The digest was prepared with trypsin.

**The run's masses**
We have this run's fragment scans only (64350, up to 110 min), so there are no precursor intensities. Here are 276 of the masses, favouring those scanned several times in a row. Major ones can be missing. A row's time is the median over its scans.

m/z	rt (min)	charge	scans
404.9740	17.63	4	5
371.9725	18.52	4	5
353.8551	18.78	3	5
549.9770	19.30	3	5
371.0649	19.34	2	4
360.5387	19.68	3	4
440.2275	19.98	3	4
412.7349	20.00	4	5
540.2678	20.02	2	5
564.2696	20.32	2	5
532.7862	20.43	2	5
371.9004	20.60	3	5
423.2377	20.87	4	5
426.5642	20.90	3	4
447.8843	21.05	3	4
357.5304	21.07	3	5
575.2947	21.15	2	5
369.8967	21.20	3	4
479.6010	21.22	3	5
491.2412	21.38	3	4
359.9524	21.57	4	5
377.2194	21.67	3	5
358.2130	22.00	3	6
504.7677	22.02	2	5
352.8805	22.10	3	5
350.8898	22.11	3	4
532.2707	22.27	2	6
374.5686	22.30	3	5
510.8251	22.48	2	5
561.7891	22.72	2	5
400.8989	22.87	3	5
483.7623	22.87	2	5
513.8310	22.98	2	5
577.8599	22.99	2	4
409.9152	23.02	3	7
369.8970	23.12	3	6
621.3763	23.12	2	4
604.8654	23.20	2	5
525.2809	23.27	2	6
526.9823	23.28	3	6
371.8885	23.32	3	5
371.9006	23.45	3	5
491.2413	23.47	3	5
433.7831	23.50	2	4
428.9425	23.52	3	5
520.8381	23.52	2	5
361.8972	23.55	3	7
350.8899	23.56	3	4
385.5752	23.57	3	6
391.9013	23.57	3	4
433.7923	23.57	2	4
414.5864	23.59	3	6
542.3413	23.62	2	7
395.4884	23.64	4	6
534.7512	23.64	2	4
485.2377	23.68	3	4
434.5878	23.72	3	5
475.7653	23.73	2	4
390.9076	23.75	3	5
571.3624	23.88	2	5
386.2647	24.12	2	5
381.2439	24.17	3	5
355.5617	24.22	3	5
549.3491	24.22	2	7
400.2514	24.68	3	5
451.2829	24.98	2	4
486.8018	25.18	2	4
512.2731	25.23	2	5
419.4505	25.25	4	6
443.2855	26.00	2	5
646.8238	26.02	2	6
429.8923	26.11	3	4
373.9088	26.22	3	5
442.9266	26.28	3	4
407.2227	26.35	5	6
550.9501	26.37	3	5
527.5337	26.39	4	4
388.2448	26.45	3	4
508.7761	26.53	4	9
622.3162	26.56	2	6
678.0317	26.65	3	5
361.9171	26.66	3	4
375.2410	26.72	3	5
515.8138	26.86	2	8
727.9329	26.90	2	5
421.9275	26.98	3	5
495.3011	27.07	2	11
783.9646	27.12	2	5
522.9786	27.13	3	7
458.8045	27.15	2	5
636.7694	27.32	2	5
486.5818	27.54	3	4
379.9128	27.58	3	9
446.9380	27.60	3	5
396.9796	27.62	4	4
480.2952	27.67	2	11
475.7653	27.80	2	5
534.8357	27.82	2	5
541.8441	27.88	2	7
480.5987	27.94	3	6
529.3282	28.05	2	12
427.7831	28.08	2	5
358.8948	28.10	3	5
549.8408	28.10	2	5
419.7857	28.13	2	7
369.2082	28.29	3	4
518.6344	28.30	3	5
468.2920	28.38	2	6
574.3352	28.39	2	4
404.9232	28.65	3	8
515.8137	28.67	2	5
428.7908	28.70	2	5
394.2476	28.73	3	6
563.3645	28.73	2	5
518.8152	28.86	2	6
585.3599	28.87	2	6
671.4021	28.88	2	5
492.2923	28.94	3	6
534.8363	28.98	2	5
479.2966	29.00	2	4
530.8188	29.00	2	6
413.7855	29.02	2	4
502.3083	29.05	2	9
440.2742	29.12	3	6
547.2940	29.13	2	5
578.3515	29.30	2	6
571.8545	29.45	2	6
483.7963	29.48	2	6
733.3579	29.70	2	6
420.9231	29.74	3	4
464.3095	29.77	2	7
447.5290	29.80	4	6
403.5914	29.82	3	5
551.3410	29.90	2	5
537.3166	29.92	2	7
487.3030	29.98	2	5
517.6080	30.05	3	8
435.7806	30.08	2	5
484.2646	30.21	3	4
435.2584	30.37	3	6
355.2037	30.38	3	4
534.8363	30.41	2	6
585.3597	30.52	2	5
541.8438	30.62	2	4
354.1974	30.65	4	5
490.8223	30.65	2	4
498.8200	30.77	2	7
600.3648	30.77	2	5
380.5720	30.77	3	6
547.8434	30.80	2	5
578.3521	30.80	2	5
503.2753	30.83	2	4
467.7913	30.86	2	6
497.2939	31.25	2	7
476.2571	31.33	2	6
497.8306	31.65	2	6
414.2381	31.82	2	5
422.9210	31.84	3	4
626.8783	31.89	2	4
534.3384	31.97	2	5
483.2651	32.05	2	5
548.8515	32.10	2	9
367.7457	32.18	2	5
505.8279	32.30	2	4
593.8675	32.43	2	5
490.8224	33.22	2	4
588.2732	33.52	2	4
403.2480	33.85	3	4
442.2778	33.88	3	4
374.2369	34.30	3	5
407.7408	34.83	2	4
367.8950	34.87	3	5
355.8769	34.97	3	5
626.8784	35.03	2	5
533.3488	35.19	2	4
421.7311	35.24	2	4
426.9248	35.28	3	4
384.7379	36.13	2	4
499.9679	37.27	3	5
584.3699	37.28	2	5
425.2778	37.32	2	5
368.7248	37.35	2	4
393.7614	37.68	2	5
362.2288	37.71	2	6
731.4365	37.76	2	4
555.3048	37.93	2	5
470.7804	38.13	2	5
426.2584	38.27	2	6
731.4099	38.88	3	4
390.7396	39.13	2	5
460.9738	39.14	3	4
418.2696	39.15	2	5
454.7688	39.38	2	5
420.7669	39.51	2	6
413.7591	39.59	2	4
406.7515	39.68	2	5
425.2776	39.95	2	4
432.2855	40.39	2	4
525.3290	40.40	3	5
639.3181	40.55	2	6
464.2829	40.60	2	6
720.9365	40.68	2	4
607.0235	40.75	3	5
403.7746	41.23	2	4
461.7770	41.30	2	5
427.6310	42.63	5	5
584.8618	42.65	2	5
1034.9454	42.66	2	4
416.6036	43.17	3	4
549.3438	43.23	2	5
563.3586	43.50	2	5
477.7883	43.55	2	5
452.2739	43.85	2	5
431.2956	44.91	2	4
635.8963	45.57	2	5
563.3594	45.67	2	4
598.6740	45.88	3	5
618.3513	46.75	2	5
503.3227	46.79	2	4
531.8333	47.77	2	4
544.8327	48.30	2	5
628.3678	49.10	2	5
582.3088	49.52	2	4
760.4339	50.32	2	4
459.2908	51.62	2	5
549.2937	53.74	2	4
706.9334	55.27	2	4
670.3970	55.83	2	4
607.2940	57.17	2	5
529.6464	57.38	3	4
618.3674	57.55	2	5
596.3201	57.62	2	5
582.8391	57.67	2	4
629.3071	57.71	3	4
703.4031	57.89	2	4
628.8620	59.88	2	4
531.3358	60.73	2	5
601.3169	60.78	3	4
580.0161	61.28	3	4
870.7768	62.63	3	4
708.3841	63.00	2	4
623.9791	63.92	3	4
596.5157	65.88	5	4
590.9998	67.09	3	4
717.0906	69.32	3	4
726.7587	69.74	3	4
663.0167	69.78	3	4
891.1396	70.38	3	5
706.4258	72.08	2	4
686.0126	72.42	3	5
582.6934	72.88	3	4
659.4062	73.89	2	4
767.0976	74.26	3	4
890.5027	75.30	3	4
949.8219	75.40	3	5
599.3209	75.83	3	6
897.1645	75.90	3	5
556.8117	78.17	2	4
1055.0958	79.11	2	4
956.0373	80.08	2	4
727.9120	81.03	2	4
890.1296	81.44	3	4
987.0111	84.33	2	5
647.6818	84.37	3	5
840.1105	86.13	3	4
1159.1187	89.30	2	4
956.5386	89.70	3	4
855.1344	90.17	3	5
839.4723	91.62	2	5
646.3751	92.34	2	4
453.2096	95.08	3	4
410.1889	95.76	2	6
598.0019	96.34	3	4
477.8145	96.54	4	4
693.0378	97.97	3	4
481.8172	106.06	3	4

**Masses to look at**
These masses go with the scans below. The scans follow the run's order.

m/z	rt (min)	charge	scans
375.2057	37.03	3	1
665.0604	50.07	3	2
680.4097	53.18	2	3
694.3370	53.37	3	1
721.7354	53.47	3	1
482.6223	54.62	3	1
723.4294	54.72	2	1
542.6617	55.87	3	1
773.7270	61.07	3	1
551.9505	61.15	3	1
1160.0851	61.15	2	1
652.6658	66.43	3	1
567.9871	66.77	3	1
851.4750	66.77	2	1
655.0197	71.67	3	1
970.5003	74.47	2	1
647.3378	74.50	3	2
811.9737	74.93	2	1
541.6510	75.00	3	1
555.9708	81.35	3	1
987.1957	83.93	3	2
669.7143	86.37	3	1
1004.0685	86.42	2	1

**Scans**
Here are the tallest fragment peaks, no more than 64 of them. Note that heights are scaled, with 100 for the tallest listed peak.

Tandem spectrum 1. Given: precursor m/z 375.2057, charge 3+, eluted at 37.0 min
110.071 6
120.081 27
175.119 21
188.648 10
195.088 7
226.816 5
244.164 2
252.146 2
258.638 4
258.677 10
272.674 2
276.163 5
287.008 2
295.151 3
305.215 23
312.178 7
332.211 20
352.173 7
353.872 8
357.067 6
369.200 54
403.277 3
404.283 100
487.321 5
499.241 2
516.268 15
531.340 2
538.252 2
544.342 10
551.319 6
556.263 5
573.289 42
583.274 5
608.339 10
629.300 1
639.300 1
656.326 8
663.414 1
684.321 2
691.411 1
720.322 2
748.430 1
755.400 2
Ions assigned:
- 175.119: y1 +R
- 312.178: y2 +H
- 369.200: y3 +G
- 516.268: y4 +F
- 258.638: y4^2
- 573.289: y5 +G
- 720.322: y6 +M(ox)
- 404.283: b1 +(tmtpro)-V
- 551.319: b2 +M(ox)
- 608.339: b3 +G
- 295.151: y2-17
- 352.173: y3-17
- 499.241: y4-17
- 556.263: y5-17
- 656.326: y6-64
- 487.321: b2-64
- 544.342: b3-64
- 691.411: b4-64
- 748.430: b5-64
- 353.872: precursor-64^3
- 195.088: internal GH
- 110.071: H immonium
- 120.081: F immonium
- 305.215: whole tag
Suggested sequence: (tmtpro)-VM(ox)GFGHR 99%

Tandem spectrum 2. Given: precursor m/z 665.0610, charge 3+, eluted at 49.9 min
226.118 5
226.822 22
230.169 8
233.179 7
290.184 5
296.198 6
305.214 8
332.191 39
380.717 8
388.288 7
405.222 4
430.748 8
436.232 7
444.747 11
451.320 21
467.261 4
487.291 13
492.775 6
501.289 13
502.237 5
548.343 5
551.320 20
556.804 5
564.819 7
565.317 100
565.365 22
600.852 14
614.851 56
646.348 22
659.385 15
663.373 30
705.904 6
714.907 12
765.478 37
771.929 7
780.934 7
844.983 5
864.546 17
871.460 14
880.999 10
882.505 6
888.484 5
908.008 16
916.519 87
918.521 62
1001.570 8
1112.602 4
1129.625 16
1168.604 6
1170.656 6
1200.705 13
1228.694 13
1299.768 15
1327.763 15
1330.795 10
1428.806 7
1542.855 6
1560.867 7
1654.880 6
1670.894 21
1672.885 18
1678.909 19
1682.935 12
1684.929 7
Ions assigned:
- 451.320: y1 +K(tmtpro)
- 565.365: y2 +N
- 765.478: y4 +VT
- 864.546: y5 +V
- 1330.795: y9
- 548.343: b2 +(tmtpro)-SR
- 663.373: b3 +D
- 332.191: b3^2
- 380.717: b4^2 +P
- 888.484: b5 +Q
- 444.747: b5^2
- 1001.570: b6 +L
- 501.289: b6^2
- 1129.625: b7 +Q
- 565.317: b7^2
- 1228.694: b8 +V
- 614.851: b8^2
- 1327.763: b9 +V
- 1428.806: b10 +T
- 714.907: b10^2
- 1542.855: b11 +N
- 771.929: b11^2
- 646.348: b3-17
- 871.460: b5-17
- 436.232: b5-17^2
- 492.775: b6-17^2
- 1112.602: b7-17
- 556.804: b7-17^2
- 705.904: b10-18^2
- 1200.705: a8
- 1299.768: a9
- 659.385: precursor-17^3
- 226.118: internal PQ
- 467.261: internal PQLQ
- 305.214: whole tag
Suggested sequence: (tmtpro)-SRDPQLQVVTNK(tmtpro) 99%

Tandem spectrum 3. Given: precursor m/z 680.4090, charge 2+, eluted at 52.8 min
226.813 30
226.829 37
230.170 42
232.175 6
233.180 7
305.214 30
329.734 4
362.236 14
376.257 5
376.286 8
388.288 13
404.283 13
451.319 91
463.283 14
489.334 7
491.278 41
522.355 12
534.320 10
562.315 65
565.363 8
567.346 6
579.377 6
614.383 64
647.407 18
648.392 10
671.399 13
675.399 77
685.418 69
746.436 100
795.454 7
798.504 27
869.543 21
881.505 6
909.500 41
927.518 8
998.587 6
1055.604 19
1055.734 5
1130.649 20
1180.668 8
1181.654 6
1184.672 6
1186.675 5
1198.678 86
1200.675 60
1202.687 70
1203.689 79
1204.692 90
Ions assigned:
- 451.319: y1 +K(tmtpro)
- 614.383: y2 +Y
- 685.418: y3 +A
- 798.504: y4 +L
- 869.543: y5 +A
- 998.587: y6 +E
- 362.236: b1 +(tmtpro)-G
- 491.278: b2 +E
- 562.315: b3 +A
- 675.399: b4 +L
- 746.436: b5 +A
- 909.500: b6 +Y
- 463.283: a2
- 534.320: a3
- 647.407: a4
- 881.505: a6
- 671.399: precursor-18^2
- 305.214: whole tag
Suggested sequence: (tmtpro)-GEALAYK(tmtpro) 99%

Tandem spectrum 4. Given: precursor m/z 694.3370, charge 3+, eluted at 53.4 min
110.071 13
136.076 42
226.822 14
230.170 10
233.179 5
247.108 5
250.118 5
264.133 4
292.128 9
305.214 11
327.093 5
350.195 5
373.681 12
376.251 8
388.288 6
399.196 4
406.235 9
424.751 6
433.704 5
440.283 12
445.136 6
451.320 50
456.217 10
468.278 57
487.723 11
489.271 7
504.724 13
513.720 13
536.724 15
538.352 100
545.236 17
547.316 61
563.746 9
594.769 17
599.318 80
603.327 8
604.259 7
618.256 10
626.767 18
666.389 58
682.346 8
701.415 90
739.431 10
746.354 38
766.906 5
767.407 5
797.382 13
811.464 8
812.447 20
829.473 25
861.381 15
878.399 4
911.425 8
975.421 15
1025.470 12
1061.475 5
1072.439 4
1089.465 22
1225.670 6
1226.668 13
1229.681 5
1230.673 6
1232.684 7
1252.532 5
Ions assigned:
- 451.320: y1 +K(tmtpro)
- 538.352: y2 +S
- 701.415: y3 +Y
- 829.473: y4 +Q
- 468.278: b1 +(tmtpro)-Y
- 599.318: b2 +M
- 746.354: b3 +M(ox)
- 861.381: b4 +D
- 975.421: b5 +N
- 1089.465: b6 +N
- 1252.532: b7 +Y
- 811.464: y4-18
- 812.447: y4-17
- 406.235: y4-18^2
- 797.382: b4-64
- 911.425: b5-64
- 1025.470: b6-64
- 1072.439: b6-17
- 440.283: a1
- 1061.475: a6
- 264.133: internal YQ-28
- 292.128: internal YQ
- 136.076: Y immonium
- 305.214: whole tag
Suggested sequence: (tmtpro)-YMM(ox)DNNYQYSK(tmtpro) 99%

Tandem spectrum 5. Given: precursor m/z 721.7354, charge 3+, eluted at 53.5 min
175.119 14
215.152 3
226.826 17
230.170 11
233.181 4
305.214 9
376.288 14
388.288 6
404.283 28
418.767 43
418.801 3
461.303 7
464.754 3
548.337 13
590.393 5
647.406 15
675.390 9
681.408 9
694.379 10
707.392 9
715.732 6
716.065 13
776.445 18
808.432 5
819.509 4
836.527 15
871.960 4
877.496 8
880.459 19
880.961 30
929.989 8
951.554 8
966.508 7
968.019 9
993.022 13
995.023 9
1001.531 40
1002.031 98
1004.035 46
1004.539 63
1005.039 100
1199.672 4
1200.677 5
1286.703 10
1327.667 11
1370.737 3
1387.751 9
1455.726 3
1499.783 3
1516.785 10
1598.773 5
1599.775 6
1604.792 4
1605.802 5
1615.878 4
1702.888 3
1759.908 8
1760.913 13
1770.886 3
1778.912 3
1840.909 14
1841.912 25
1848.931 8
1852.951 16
Ions assigned:
- 175.119: y1 +R
- 836.527: y4 +TQK(tmtpro)
- 418.767: y4^2
- 951.554: y5 +D
- 1199.672: y7 +TF
- 1286.703: y8 +S
- 1387.751: y9 +T
- 694.379: y9^2
- 1516.785: y10 +E
- 808.432: y11^2 +V
- 1702.888: y12 +S
- 1759.908: y13 +G
- 880.459: y13^2
- 404.283: b1 +(tmtpro)-V
- 461.303: b2 +G
- 548.337: b3 +S
- 647.406: b4 +V
- 776.445: b5 +E
- 877.496: b6 +T
- 1327.667: b10
- 590.393: y2-17
- 376.288: a1
- 715.732: precursor-18^3
- 716.065: precursor-17^3
- 305.214: whole tag
- 880.961: y13^2+i
- 1200.677: y7+i
- 1760.913: y13+i
Suggested sequence: (tmtpro)-VGSVETSTFDTQK(tmtpro)R 99%

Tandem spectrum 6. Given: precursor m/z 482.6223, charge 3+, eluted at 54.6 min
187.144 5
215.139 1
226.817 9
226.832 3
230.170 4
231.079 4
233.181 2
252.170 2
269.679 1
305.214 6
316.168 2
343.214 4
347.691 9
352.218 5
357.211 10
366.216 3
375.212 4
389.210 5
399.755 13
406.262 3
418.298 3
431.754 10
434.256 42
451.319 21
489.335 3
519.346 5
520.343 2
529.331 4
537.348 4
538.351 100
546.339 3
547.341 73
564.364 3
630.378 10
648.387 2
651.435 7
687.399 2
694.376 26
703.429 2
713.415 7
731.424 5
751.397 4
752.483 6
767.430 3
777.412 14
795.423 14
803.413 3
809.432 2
Ions assigned:
- 451.319: y1 +K(tmtpro)
- 538.351: y2 +S
- 269.679: y2^2
- 651.435: y3 +I
- 752.483: y4 +T
- 434.256: b1 +(tmtpro)-E
- 547.341: b2 +L
- 694.376: b3 +M(ox)
- 795.423: b4 +T
- 520.343: y2-18
- 529.331: b2-18
- 630.378: b3-64
- 731.424: b4-64
- 777.412: b4-18
- 406.262: a1
- 519.346: a2
- 767.430: a4
- 187.144: internal TI-28
- 215.139: internal TI
- 305.214: whole tag
Suggested sequence: (tmtpro)-ELM(ox)TISK(tmtpro) 99%

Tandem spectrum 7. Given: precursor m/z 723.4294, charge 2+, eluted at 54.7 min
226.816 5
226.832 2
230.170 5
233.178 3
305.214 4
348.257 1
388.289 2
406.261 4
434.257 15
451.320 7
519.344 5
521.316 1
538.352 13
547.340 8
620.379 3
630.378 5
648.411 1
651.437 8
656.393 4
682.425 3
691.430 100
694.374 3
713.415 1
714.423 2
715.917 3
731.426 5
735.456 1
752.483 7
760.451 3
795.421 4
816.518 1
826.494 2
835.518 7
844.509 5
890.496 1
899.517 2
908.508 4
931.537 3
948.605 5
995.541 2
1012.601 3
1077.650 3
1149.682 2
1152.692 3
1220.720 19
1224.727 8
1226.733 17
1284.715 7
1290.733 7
The same neutral mass as scan 6, in a different charge state and at about the same time. The peaks in common include that scan's b1, b2, b3, b4, y1, y2, y3 and y4.
Ions assigned:
- 451.320: y1 +K(tmtpro)
- 538.352: y2 +S
- 651.437: y3 +I
- 752.483: y4 +T
- 899.517: y5 +M(ox)
- 1012.601: y6 +L
- 434.257: b1 +(tmtpro)-E
- 547.340: b2 +L
- 694.374: b3 +M(ox)
- 795.421: b4 +T
- 908.508: b5 +I
- 995.541: b6 +S
- 735.456: y4-17
- 835.518: y5-64
- 948.605: y6-64
- 630.378: b3-64
- 731.426: b4-64
- 844.509: b5-64
- 890.496: b5-18
- 931.537: b6-64
- 406.261: a1
- 519.344: a2
- 691.430: precursor-64^2
- 714.423: precursor-18^2
- 305.214: whole tag
Suggested sequence: (tmtpro)-ELM(ox)TISK(tmtpro) 99%

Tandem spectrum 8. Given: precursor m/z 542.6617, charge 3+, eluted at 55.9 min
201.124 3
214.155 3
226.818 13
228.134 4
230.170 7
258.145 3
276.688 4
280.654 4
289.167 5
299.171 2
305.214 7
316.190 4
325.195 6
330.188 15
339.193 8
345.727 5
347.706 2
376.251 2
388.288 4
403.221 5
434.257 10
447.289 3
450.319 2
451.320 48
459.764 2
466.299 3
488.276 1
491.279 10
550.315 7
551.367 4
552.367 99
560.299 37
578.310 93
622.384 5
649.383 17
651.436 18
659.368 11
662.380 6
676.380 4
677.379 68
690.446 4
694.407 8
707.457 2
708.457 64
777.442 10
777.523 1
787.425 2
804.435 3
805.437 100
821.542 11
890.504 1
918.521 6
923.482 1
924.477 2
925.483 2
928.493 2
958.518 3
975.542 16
Ions assigned:
- 451.320: y1 +K(tmtpro)
- 552.367: y2 +T
- 276.688: y2^2
- 651.436: y3 +V
- 708.457: y4 +G
- 821.542: y5 +I
- 434.257: b1 +(tmtpro)-E
- 491.279: b2 +G
- 578.310: b3 +S
- 677.379: b4 +V
- 805.437: b5 +Q
- 918.521: b6 +I
- 975.542: b7 +G
- 690.446: y4-18
- 345.727: y4-18^2
- 466.299: y6-18^2
- 560.299: b3-18
- 659.368: b4-18
- 787.425: b5-18
- 958.518: b7-17
- 550.315: a3
- 649.383: a4
- 777.442: a5
- 201.124: internal VT
- 228.134: internal VQ
- 258.145: internal GVT
- 299.171: internal QIG
- 305.214: whole tag
Suggested sequence: (tmtpro)-EGSVQIGVTK(tmtpro) 99%

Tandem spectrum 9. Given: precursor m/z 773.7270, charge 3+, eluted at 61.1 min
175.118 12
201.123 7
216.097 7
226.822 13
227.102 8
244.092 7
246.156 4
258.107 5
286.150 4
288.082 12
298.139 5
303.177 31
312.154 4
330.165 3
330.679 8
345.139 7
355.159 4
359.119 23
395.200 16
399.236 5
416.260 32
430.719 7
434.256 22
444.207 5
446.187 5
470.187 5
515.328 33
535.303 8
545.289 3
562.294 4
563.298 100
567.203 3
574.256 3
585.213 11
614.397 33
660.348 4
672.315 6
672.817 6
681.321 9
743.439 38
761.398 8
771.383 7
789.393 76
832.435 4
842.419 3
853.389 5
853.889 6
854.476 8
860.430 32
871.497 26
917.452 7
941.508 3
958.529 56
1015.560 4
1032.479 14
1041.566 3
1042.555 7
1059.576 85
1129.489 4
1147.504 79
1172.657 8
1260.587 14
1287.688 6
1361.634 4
Ions assigned:
- 175.118: y1 +R
- 246.156: y2 +A
- 303.177: y3 +G
- 416.260: y4 +L
- 515.328: y5 +V
- 614.397: y6 +V
- 743.439: y7 +E
- 871.497: y8 +Q
- 958.529: y9 +S
- 1059.576: y10 +T
- 1172.657: y11 +I
- 1287.688: y12 +D
- 434.256: b1 +(tmtpro)-E
- 563.298: b2 +E
- 660.348: b3 +P
- 789.393: b4 +E
- 860.430: b5 +A
- 917.452: b6 +G
- 1032.479: b7 +D
- 1147.504: b8 +D
- 1260.587: b9 +I
- 1361.634: b10 +T
- 286.150: y3-17
- 399.236: y4-17
- 854.476: y8-17
- 941.508: y9-17
- 1041.566: y10-18
- 1042.555: y10-17
- 545.289: b2-18
- 771.383: b4-18
- 842.419: b5-18
- 1129.489: b8-18
- 535.303: a2
- 761.398: a4
- 832.435: a5
- 216.097: internal SQ
- 227.102: internal EP
- 244.092: internal AGD
- 258.107: internal QE
- 288.082: internal GDD
- 298.139: internal PEA
- 312.154: internal DIT-18
- 330.165: internal DIT
- 345.139: internal SQE
- 355.159: internal PEAG
- 359.119: internal AGDD
- 444.207: internal SQEV
- 446.187: internal TSQE
- 470.187: internal PEAGD
- 585.213: internal PEAGDD
Suggested sequence: (tmtpro)-EEPEAGDDITSQEVVLGAR 99%

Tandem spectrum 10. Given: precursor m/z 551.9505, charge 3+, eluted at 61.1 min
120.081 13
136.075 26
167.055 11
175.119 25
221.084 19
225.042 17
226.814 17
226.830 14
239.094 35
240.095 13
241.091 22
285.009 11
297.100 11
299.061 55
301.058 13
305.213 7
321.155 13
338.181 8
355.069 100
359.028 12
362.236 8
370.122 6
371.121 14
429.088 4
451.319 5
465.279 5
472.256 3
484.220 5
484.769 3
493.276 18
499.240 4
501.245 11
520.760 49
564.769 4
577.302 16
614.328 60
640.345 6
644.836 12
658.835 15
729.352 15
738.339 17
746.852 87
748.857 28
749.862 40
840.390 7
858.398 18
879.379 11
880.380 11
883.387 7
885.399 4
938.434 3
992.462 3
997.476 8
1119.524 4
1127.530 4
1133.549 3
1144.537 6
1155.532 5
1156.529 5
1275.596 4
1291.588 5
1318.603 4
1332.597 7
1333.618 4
Ions assigned:
- 175.119: y1 +R
- 338.181: y2 +Y
- 501.245: y3 +Y
- 614.328: y4 +L
- 729.352: y5 +D
- 858.398: y6 +E
- 362.236: b1 +(tmtpro)-G
- 493.276: b2 +M
- 640.345: b3 +F
- 520.760: b6^2 +RED
- 577.302: b7^2 +L
- 658.835: b8^2 +Y
- 321.155: y2-17
- 484.220: y3-17
- 840.390: y6-18
- 997.476: y7-17
- 499.240: y7-17^2
- 1144.537: y8-17
- 465.279: a2
- 120.081: F immonium
- 136.075: Y immonium
- 305.213: whole tag
Suggested sequence: (tmtpro)-GMFREDLYYR 99%

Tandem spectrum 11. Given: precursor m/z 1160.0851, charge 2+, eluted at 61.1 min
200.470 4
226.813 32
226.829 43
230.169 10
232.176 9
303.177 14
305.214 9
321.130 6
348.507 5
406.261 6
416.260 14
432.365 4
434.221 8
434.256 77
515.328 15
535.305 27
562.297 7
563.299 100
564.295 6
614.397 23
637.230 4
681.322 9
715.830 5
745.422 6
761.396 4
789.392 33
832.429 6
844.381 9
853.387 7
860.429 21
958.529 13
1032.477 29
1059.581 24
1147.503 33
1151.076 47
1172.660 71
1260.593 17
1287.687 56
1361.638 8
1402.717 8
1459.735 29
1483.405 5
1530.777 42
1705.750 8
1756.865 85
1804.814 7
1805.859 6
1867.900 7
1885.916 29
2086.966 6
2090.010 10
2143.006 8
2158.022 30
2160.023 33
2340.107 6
Same neutral mass as scan 9, in a different charge state and at about the same time. The peaks in common include scan 9's y3, y4, y5, y6, y9, y10, y11 and y12.
Ions assigned:
- 303.177: y3 +GAR
- 416.260: y4 +L
- 515.328: y5 +V
- 614.397: y6 +V
- 958.529: y9 +SQE
- 1059.581: y10 +T
- 1172.660: y11 +I
- 1287.687: y12 +D
- 1402.717: y13 +D
- 1459.735: y14 +G
- 1530.777: y15 +A
- 1756.865: y17 +PE
- 1885.916: y18 +E
- 434.256: b1 +(tmtpro)-E
- 563.299: b2 +E
- 789.392: b4 +PE
- 860.429: b5 +A
- 1032.477: b7 +GD
- 1147.503: b8 +D
- 1260.593: b9 +I
- 1361.638: b10 +T
- 1867.900: y18-18
- 406.261: a1
- 535.305: a2
- 761.396: a4
- 1151.076: precursor-18^2
- 305.214: whole tag
Suggested sequence: (tmtpro)-EEPEAGDDITSQEVVLGAR 99%

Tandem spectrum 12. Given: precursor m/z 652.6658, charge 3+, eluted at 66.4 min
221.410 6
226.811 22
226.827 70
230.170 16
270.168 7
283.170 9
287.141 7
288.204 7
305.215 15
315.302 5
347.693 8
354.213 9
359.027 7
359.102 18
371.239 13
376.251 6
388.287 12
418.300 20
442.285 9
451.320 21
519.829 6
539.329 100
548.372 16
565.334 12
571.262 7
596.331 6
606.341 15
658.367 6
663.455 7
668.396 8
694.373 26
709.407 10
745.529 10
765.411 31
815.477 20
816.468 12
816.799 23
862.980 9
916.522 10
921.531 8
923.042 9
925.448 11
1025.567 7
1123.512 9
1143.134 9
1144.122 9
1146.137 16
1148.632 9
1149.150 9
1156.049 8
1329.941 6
Ions assigned:
- 371.239: y3 +PVR
- 539.329: y5 +PA
- 270.168: y5^2
- 815.477: y7 +YI
- 916.522: y8 +T
- 418.300: b1 +(tmtpro)-L
- 565.334: b2 +M(ox)
- 694.373: b3 +E
- 765.411: b4 +A
- 925.448: b5 +C(cam)
- 354.213: y3-17
- 1123.512: b7-18
- 305.215: whole tag
Suggested sequence: (tmtpro)-LM(ox)EAC(cam)DTYIPAPVR 99%

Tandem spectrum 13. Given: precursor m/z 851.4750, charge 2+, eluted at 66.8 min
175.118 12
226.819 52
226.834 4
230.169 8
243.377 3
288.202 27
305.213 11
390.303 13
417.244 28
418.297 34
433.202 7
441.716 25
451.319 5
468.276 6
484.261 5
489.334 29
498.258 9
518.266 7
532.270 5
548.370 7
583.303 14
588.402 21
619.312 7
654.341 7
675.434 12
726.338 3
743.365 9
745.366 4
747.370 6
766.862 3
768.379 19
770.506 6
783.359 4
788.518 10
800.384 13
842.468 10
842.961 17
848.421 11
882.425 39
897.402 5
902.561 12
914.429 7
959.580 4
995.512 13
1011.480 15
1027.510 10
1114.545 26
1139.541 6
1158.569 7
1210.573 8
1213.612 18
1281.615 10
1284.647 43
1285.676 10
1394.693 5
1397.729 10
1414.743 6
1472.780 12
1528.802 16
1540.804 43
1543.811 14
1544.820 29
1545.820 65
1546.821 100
Ions assigned:
- 175.118: y1 +R
- 288.202: y2 +I
- 417.244: y3 +E
- 532.270: y4 +D
- 743.365: y6 +PN
- 800.384: y7 +G
- 914.429: y8 +N
- 1027.510: y9 +L
- 1114.545: y10 +S
- 1213.612: y11 +V
- 1284.647: y12 +A
- 418.297: b1 +(tmtpro)-L
- 489.334: b2 +A
- 588.402: b3 +V
- 675.434: b4 +S
- 788.518: b5 +L
- 902.561: b6 +N
- 959.580: b7 +G
- 1414.743: b11
- 726.338: y6-17
- 783.359: y7-17
- 897.402: y8-17
- 770.506: b5-18
- 1397.729: b11-17
- 390.303: a1
- 842.468: precursor-18^2
- 842.961: precursor-17^2
- 305.213: whole tag
Suggested sequence: (tmtpro)-LAVSLNGPNDEIR 99%

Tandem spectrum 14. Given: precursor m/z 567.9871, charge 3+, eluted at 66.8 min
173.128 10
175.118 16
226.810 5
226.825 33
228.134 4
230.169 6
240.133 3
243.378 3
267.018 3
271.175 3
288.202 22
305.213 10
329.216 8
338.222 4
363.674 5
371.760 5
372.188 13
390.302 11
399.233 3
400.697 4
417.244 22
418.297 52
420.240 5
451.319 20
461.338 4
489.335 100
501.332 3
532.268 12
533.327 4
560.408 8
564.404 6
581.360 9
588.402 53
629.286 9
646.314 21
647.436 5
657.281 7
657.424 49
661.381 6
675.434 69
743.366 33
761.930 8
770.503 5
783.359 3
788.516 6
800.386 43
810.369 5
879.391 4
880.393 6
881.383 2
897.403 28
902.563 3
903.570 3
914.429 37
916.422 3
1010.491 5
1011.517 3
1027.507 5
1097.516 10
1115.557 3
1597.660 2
The same neutral mass as scan 13, in a different charge state and at about the same time. The peaks in common include that scan's y1, y2, y3, y4, y6, y7, y8 and y9.
Ions assigned:
- 175.118: y1 +R
- 288.202: y2 +I
- 417.244: y3 +E
- 532.268: y4 +D
- 646.314: y5 +N
- 743.366: y6 +P
- 372.188: y6^2
- 800.386: y7 +G
- 400.697: y7^2
- 914.429: y8 +N
- 1027.507: y9 +L
- 418.297: b1 +(tmtpro)-L
- 489.335: b2 +A
- 588.402: b3 +V
- 675.434: b4 +S
- 788.516: b5 +L
- 902.563: b6 +N
- 271.175: y2-17
- 399.233: y3-18
- 629.286: y5-17
- 363.674: y6-17^2
- 783.359: y7-17
- 897.403: y8-17
- 1010.491: y9-17
- 1097.516: y10-17
- 657.424: b4-18
- 770.503: b5-18
- 390.302: a1
- 461.338: a2
- 560.408: a3
- 647.436: a4
- 228.134: internal LN
- 305.213: whole tag
Suggested sequence: (tmtpro)-LAVSLNGPNDEIR 99%

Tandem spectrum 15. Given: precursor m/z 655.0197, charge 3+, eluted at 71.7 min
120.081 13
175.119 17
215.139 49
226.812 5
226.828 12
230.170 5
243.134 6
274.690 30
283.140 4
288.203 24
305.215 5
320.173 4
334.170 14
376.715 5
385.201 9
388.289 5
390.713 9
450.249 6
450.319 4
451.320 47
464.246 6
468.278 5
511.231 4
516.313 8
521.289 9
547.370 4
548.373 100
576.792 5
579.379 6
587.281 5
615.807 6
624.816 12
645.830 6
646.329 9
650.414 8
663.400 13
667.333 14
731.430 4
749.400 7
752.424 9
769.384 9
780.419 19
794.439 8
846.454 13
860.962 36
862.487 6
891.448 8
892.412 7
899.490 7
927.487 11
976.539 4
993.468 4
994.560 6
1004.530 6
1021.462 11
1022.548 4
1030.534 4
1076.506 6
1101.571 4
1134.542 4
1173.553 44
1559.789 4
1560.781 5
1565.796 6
Ions assigned:
- 451.320: y1 +K(tmtpro)
- 548.373: y2 +P
- 274.690: y2^2
- 663.400: y3 +D
- 794.439: y4 +M
- 860.962: y12^2
- 243.134: b2 +EI
- 1022.548: b9
- 891.448: b8-18
- 1004.530: b9-18
- 576.792: b10-17^2
- 215.139: a2
- 283.140: internal PGQ
- 385.201: internal PMR
- 667.333: internal PMRPGQ
- 120.081: F immonium
- 305.215: whole tag
Suggested sequence: EIPMRPGQLFMDPK(tmtpro) 90%

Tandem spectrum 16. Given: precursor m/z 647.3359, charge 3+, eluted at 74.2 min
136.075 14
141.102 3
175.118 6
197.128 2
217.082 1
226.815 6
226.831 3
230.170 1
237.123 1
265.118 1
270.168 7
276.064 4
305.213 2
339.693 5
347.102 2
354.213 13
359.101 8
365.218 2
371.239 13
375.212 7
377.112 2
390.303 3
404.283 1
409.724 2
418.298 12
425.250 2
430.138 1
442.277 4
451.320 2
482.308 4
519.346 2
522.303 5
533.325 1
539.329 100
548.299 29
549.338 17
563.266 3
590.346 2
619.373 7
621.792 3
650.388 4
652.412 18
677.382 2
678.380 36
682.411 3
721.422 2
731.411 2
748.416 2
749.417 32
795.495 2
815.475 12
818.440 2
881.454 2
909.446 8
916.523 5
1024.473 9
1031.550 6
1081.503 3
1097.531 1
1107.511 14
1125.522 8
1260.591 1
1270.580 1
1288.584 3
Against scan 12, this peptide measures about 15.99 Da lighter. Recurring here: that scan's b1, y3, y5, y5^2, y7 and y8. Moved by the same mass: scan 12's b2 to 549.338, b3 to 678.380, b4 to 749.417, b5 to 909.446.
Ions assigned:
- 175.118: y1 +R
- 371.239: y3 +PV
- 442.277: y4 +A
- 539.329: y5 +P
- 270.168: y5^2
- 652.412: y6 +I
- 815.475: y7 +Y
- 916.523: y8 +T
- 1031.550: y9 +D
- 418.298: b1 +(tmtpro)-L
- 549.338: b2 +M
- 678.380: b3 +E
- 749.417: b4 +A
- 909.446: b5 +C(cam)
- 1024.473: b6 +D
- 1125.522: b7 +T
- 1288.584: b8 +Y
- 354.213: y3-17
- 425.250: y4-17
- 522.303: y5-17
- 731.411: b4-18
- 1107.511: b7-18
- 1270.580: b8-18
- 390.303: a1
- 650.388: a3
- 721.422: a4
- 881.454: a5
- 1097.531: a7
- 1260.591: a8
- 197.128: internal PV
- 217.082: internal DT
- 237.123: internal TY-28
- 265.118: internal TY
- 276.064: internal C(cam)D
- 347.102: internal AC(cam)D
- 359.101: internal C(cam)DT-18
- 365.218: internal PAPV
- 377.112: internal C(cam)DT
- 136.075: Y immonium
- 305.213: whole tag
Suggested sequence: (tmtpro)-LMEAC(cam)DTYIPAPVR 99%

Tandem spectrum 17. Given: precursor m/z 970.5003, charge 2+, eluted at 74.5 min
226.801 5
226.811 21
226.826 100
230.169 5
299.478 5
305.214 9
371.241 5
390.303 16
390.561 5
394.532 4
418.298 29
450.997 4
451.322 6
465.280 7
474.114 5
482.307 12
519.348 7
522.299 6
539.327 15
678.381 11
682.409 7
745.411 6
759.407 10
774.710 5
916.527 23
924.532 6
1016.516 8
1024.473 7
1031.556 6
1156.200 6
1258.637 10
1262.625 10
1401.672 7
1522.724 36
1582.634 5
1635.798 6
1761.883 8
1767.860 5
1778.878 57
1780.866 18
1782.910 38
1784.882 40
Same neutral mass as scan 16, at another charge and at about the same time. Recurring here: scan 16's b1, b3, b6, y3, y5, y8 and y9.
Ions assigned:
- 371.241: y3 +PVR
- 539.327: y5 +PA
- 916.527: y8 +TYI
- 1031.556: y9 +D
- 1262.625: y11 +AC(cam)
- 1522.724: y13 +ME
- 418.298: b1 +(tmtpro)-L
- 678.381: b3 +ME
- 1024.473: b6 +AC(cam)D
- 1401.672: b9 +TYI
- 522.299: y5-17
- 390.303: a1
- 305.214: whole tag
Suggested sequence: (tmtpro)-LMEAC(cam)DTYIPAPVR 90%

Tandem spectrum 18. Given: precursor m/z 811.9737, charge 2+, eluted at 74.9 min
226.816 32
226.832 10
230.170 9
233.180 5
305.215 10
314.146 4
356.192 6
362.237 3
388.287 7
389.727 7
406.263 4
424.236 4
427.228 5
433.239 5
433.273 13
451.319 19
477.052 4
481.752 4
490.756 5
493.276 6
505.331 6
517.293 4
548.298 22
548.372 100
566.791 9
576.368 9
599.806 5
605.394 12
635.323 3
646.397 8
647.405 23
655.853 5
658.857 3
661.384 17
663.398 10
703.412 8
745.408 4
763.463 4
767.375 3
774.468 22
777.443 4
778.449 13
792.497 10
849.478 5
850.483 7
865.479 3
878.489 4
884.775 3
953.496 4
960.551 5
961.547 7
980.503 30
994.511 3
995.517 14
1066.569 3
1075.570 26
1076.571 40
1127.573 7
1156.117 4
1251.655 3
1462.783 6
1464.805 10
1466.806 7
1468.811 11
Ions assigned:
- 451.319: y1 +K(tmtpro)
- 548.372: y2 +P
- 663.398: y3 +D
- 849.478: y4 +W
- 433.273: b1 +(tmtpro)-Q
- 548.298: b2 +D
- 661.384: b3 +L
- 774.468: b4 +L
- 960.551: b5 +W
- 1075.570: b6 +D
- 305.215: whole tag
Suggested sequence: (tmtpro)-QDLLWDPK(tmtpro) 98%

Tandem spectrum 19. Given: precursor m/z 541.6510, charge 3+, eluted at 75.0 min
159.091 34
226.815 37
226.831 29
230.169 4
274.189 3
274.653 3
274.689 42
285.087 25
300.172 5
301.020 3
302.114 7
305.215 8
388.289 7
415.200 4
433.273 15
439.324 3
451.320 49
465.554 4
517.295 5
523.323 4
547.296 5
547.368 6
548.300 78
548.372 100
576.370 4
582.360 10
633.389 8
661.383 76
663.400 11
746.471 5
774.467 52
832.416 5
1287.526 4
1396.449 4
The same neutral mass as scan 18, at another charge and at about the same time. Recurring here: that scan's b1, b2, b3, b4, y1, y2 and y3.
Ions assigned:
- 451.320: y1 +K(tmtpro)
- 548.372: y2 +P
- 274.689: y2^2
- 663.400: y3 +D
- 433.273: b1 +(tmtpro)-Q
- 548.300: b2 +D
- 661.383: b3 +L
- 774.467: b4 +L
- 633.389: a3
- 746.471: a4
- 300.172: internal LW
- 302.114: internal WD
- 415.200: internal LWD
- 159.091: W immonium
- 305.215: whole tag
Suggested sequence: (tmtpro)-QDLLWDPK(tmtpro) 98%

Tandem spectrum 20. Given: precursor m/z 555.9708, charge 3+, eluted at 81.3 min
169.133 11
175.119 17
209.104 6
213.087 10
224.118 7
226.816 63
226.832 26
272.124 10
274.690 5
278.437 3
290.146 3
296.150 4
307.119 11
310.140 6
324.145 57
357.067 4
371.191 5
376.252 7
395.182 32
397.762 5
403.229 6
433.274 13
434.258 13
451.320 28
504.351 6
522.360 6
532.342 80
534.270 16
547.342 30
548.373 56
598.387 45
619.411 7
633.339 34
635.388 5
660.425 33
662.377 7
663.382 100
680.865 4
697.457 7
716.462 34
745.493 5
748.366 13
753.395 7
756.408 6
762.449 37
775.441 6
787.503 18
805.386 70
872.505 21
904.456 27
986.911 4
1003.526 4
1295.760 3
Ions assigned:
- 175.119: y1 +R
- 290.146: y2 +D
- 403.229: y3 +L
- 534.270: y4 +M
- 633.339: y5 +V
- 748.366: y6 +D
- 805.386: y7 +G
- 904.456: y8 +V
- 1003.526: y9 +V
- 376.252: b1 +(tmtpro)-A
- 433.274: b2 +G
- 532.342: b3 +V
- 663.382: b4 +M
- 762.449: b5 +V
- 504.351: a3
- 635.388: a4
- 272.124: internal VGD
- 371.191: internal VVGD
Suggested sequence: (tmtpro)-AGVMVVGDVMLDR 99%

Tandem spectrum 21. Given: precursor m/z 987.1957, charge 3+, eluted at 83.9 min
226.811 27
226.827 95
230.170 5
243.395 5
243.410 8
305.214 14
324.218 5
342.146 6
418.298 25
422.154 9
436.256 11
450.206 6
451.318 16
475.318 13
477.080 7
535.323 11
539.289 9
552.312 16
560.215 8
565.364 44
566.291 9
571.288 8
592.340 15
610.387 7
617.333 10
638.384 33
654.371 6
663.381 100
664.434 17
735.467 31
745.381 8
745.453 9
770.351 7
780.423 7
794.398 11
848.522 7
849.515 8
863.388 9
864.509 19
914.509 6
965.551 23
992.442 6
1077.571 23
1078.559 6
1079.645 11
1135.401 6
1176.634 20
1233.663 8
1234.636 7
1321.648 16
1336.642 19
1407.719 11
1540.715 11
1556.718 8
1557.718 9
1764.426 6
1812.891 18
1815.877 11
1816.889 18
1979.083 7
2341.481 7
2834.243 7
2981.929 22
Ions assigned:
- 451.318: y1 +K(tmtpro)
- 565.364: y2 +N
- 664.434: y3 +V
- 735.467: y4 +A
- 864.509: y5 +E
- 965.551: y6 +T
- 436.256: b1 +(tmtpro)-M
- 535.323: b2 +V
- 592.340: b3 +G
- 663.381: b4 +A
- 914.509: b7 +PPG
- 1077.571: b8 +Y
- 1176.634: b9 +V
- 1233.663: b10 +G
- 422.154: internal YEE
- 571.288: internal PPGYVG
- 305.214: whole tag
Suggested sequence: (tmtpro)-MVGAPPGYVGYEEGGLLTEAVNK(tmtpro) 99%

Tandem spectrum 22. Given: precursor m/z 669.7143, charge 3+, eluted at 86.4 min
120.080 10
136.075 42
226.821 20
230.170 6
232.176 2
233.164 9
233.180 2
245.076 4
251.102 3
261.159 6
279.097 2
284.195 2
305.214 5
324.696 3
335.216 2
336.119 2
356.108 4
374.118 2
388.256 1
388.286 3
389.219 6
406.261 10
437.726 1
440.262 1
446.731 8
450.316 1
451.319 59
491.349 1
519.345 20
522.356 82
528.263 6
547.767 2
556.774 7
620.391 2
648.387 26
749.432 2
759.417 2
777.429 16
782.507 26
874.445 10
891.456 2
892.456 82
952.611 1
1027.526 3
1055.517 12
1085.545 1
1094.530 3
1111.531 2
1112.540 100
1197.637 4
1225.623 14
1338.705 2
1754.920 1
Ions assigned:
- 451.319: y1 +K(tmtpro)
- 522.356: y2 +A
- 335.216: y3^2 +F
- 782.507: y4 +L
- 952.611: y6 +GI
- 406.261: b1 +(tmtpro)-T
- 519.345: b2 +L
- 648.387: b3 +E
- 777.429: b4 +E
- 892.456: b5 +D
- 1055.517: b6 +Y
- 1112.540: b7 +G
- 1225.623: b8 +I
- 1338.705: b9 +L
- 759.417: b4-18
- 874.445: b5-18
- 1094.530: b7-18
- 491.349: a2
- 620.391: a3
- 749.432: a4
- 1027.526: a6
- 1197.637: a8
- 233.164: internal LF-28
- 245.076: internal ED
- 251.102: internal DY-28
- 261.159: internal LF
- 279.097: internal DY
- 284.195: internal GIL
- 336.119: internal DYG
- 356.108: internal EED-18
- 374.118: internal EED
- 120.080: F immonium
- 136.075: Y immonium
- 305.214: whole tag
Suggested sequence: (tmtpro)-TLEEDYGILFAK(tmtpro) 99%

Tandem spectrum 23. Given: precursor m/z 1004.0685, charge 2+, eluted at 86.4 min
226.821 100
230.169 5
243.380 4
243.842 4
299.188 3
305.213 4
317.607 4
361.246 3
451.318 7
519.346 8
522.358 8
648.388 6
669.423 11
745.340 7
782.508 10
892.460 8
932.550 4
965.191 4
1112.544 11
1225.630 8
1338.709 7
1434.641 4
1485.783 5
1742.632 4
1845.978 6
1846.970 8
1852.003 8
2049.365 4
Same neutral mass as scan 22, at another charge and at about the same time. The peaks in common include that scan's b3, b5, b7, b8, b9, y1, y2 and y4.
Ions assigned:
- 451.318: y1 +K(tmtpro)
- 522.358: y2 +A
- 669.423: y3 +F
- 782.508: y4 +L
- 519.346: b2 +(tmtpro)-TL
- 648.388: b3 +E
- 892.460: b5 +ED
- 1112.544: b7 +YG
- 1225.630: b8 +I
- 1338.709: b9 +L
- 1485.783: b10 +F
- 305.213: whole tag
Suggested sequence: (tmtpro)-TLEEDYGILFAK(tmtpro) 99%

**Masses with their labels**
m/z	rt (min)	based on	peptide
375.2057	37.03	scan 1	(tmtpro)-VM(ox)GFGHR
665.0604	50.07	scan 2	(tmtpro)-SRDPQLQVVTNK(tmtpro)
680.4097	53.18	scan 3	(tmtpro)-GEALAYK(tmtpro)
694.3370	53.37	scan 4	(tmtpro)-YMM(ox)DNNYQYSK(tmtpro)
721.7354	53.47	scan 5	(tmtpro)-VGSVETSTFDTQK(tmtpro)R
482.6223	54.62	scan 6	(tmtpro)-ELM(ox)TISK(tmtpro)
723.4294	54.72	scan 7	(tmtpro)-ELM(ox)TISK(tmtpro)
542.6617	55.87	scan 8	(tmtpro)-EGSVQIGVTK(tmtpro)
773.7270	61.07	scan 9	(tmtpro)-EEPEAGDDITSQEVVLGAR
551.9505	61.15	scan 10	(tmtpro)-GMFREDLYYR
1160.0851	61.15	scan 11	(tmtpro)-EEPEAGDDITSQEVVLGAR
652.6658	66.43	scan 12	(tmtpro)-LM(ox)EAC(cam)DTYIPAPVR
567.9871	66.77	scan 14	(tmtpro)-LAVSLNGPNDEIR
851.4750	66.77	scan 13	(tmtpro)-LAVSLNGPNDEIR
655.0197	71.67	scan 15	EIPMRPGQLFMDPK(tmtpro)
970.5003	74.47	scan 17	(tmtpro)-LMEAC(cam)DTYIPAPVR
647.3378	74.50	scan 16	(tmtpro)-LMEAC(cam)DTYIPAPVR
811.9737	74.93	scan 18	(tmtpro)-QDLLWDPK(tmtpro)
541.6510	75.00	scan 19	(tmtpro)-QDLLWDPK(tmtpro)
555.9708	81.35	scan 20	(tmtpro)-AGVMVVGDVMLDR
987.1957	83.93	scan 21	(tmtpro)-MVGAPPGYVGYEEGGLLTEAVNK(tmtpro)
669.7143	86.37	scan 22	(tmtpro)-TLEEDYGILFAK(tmtpro)
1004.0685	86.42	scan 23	(tmtpro)-TLEEDYGILFAK(tmtpro)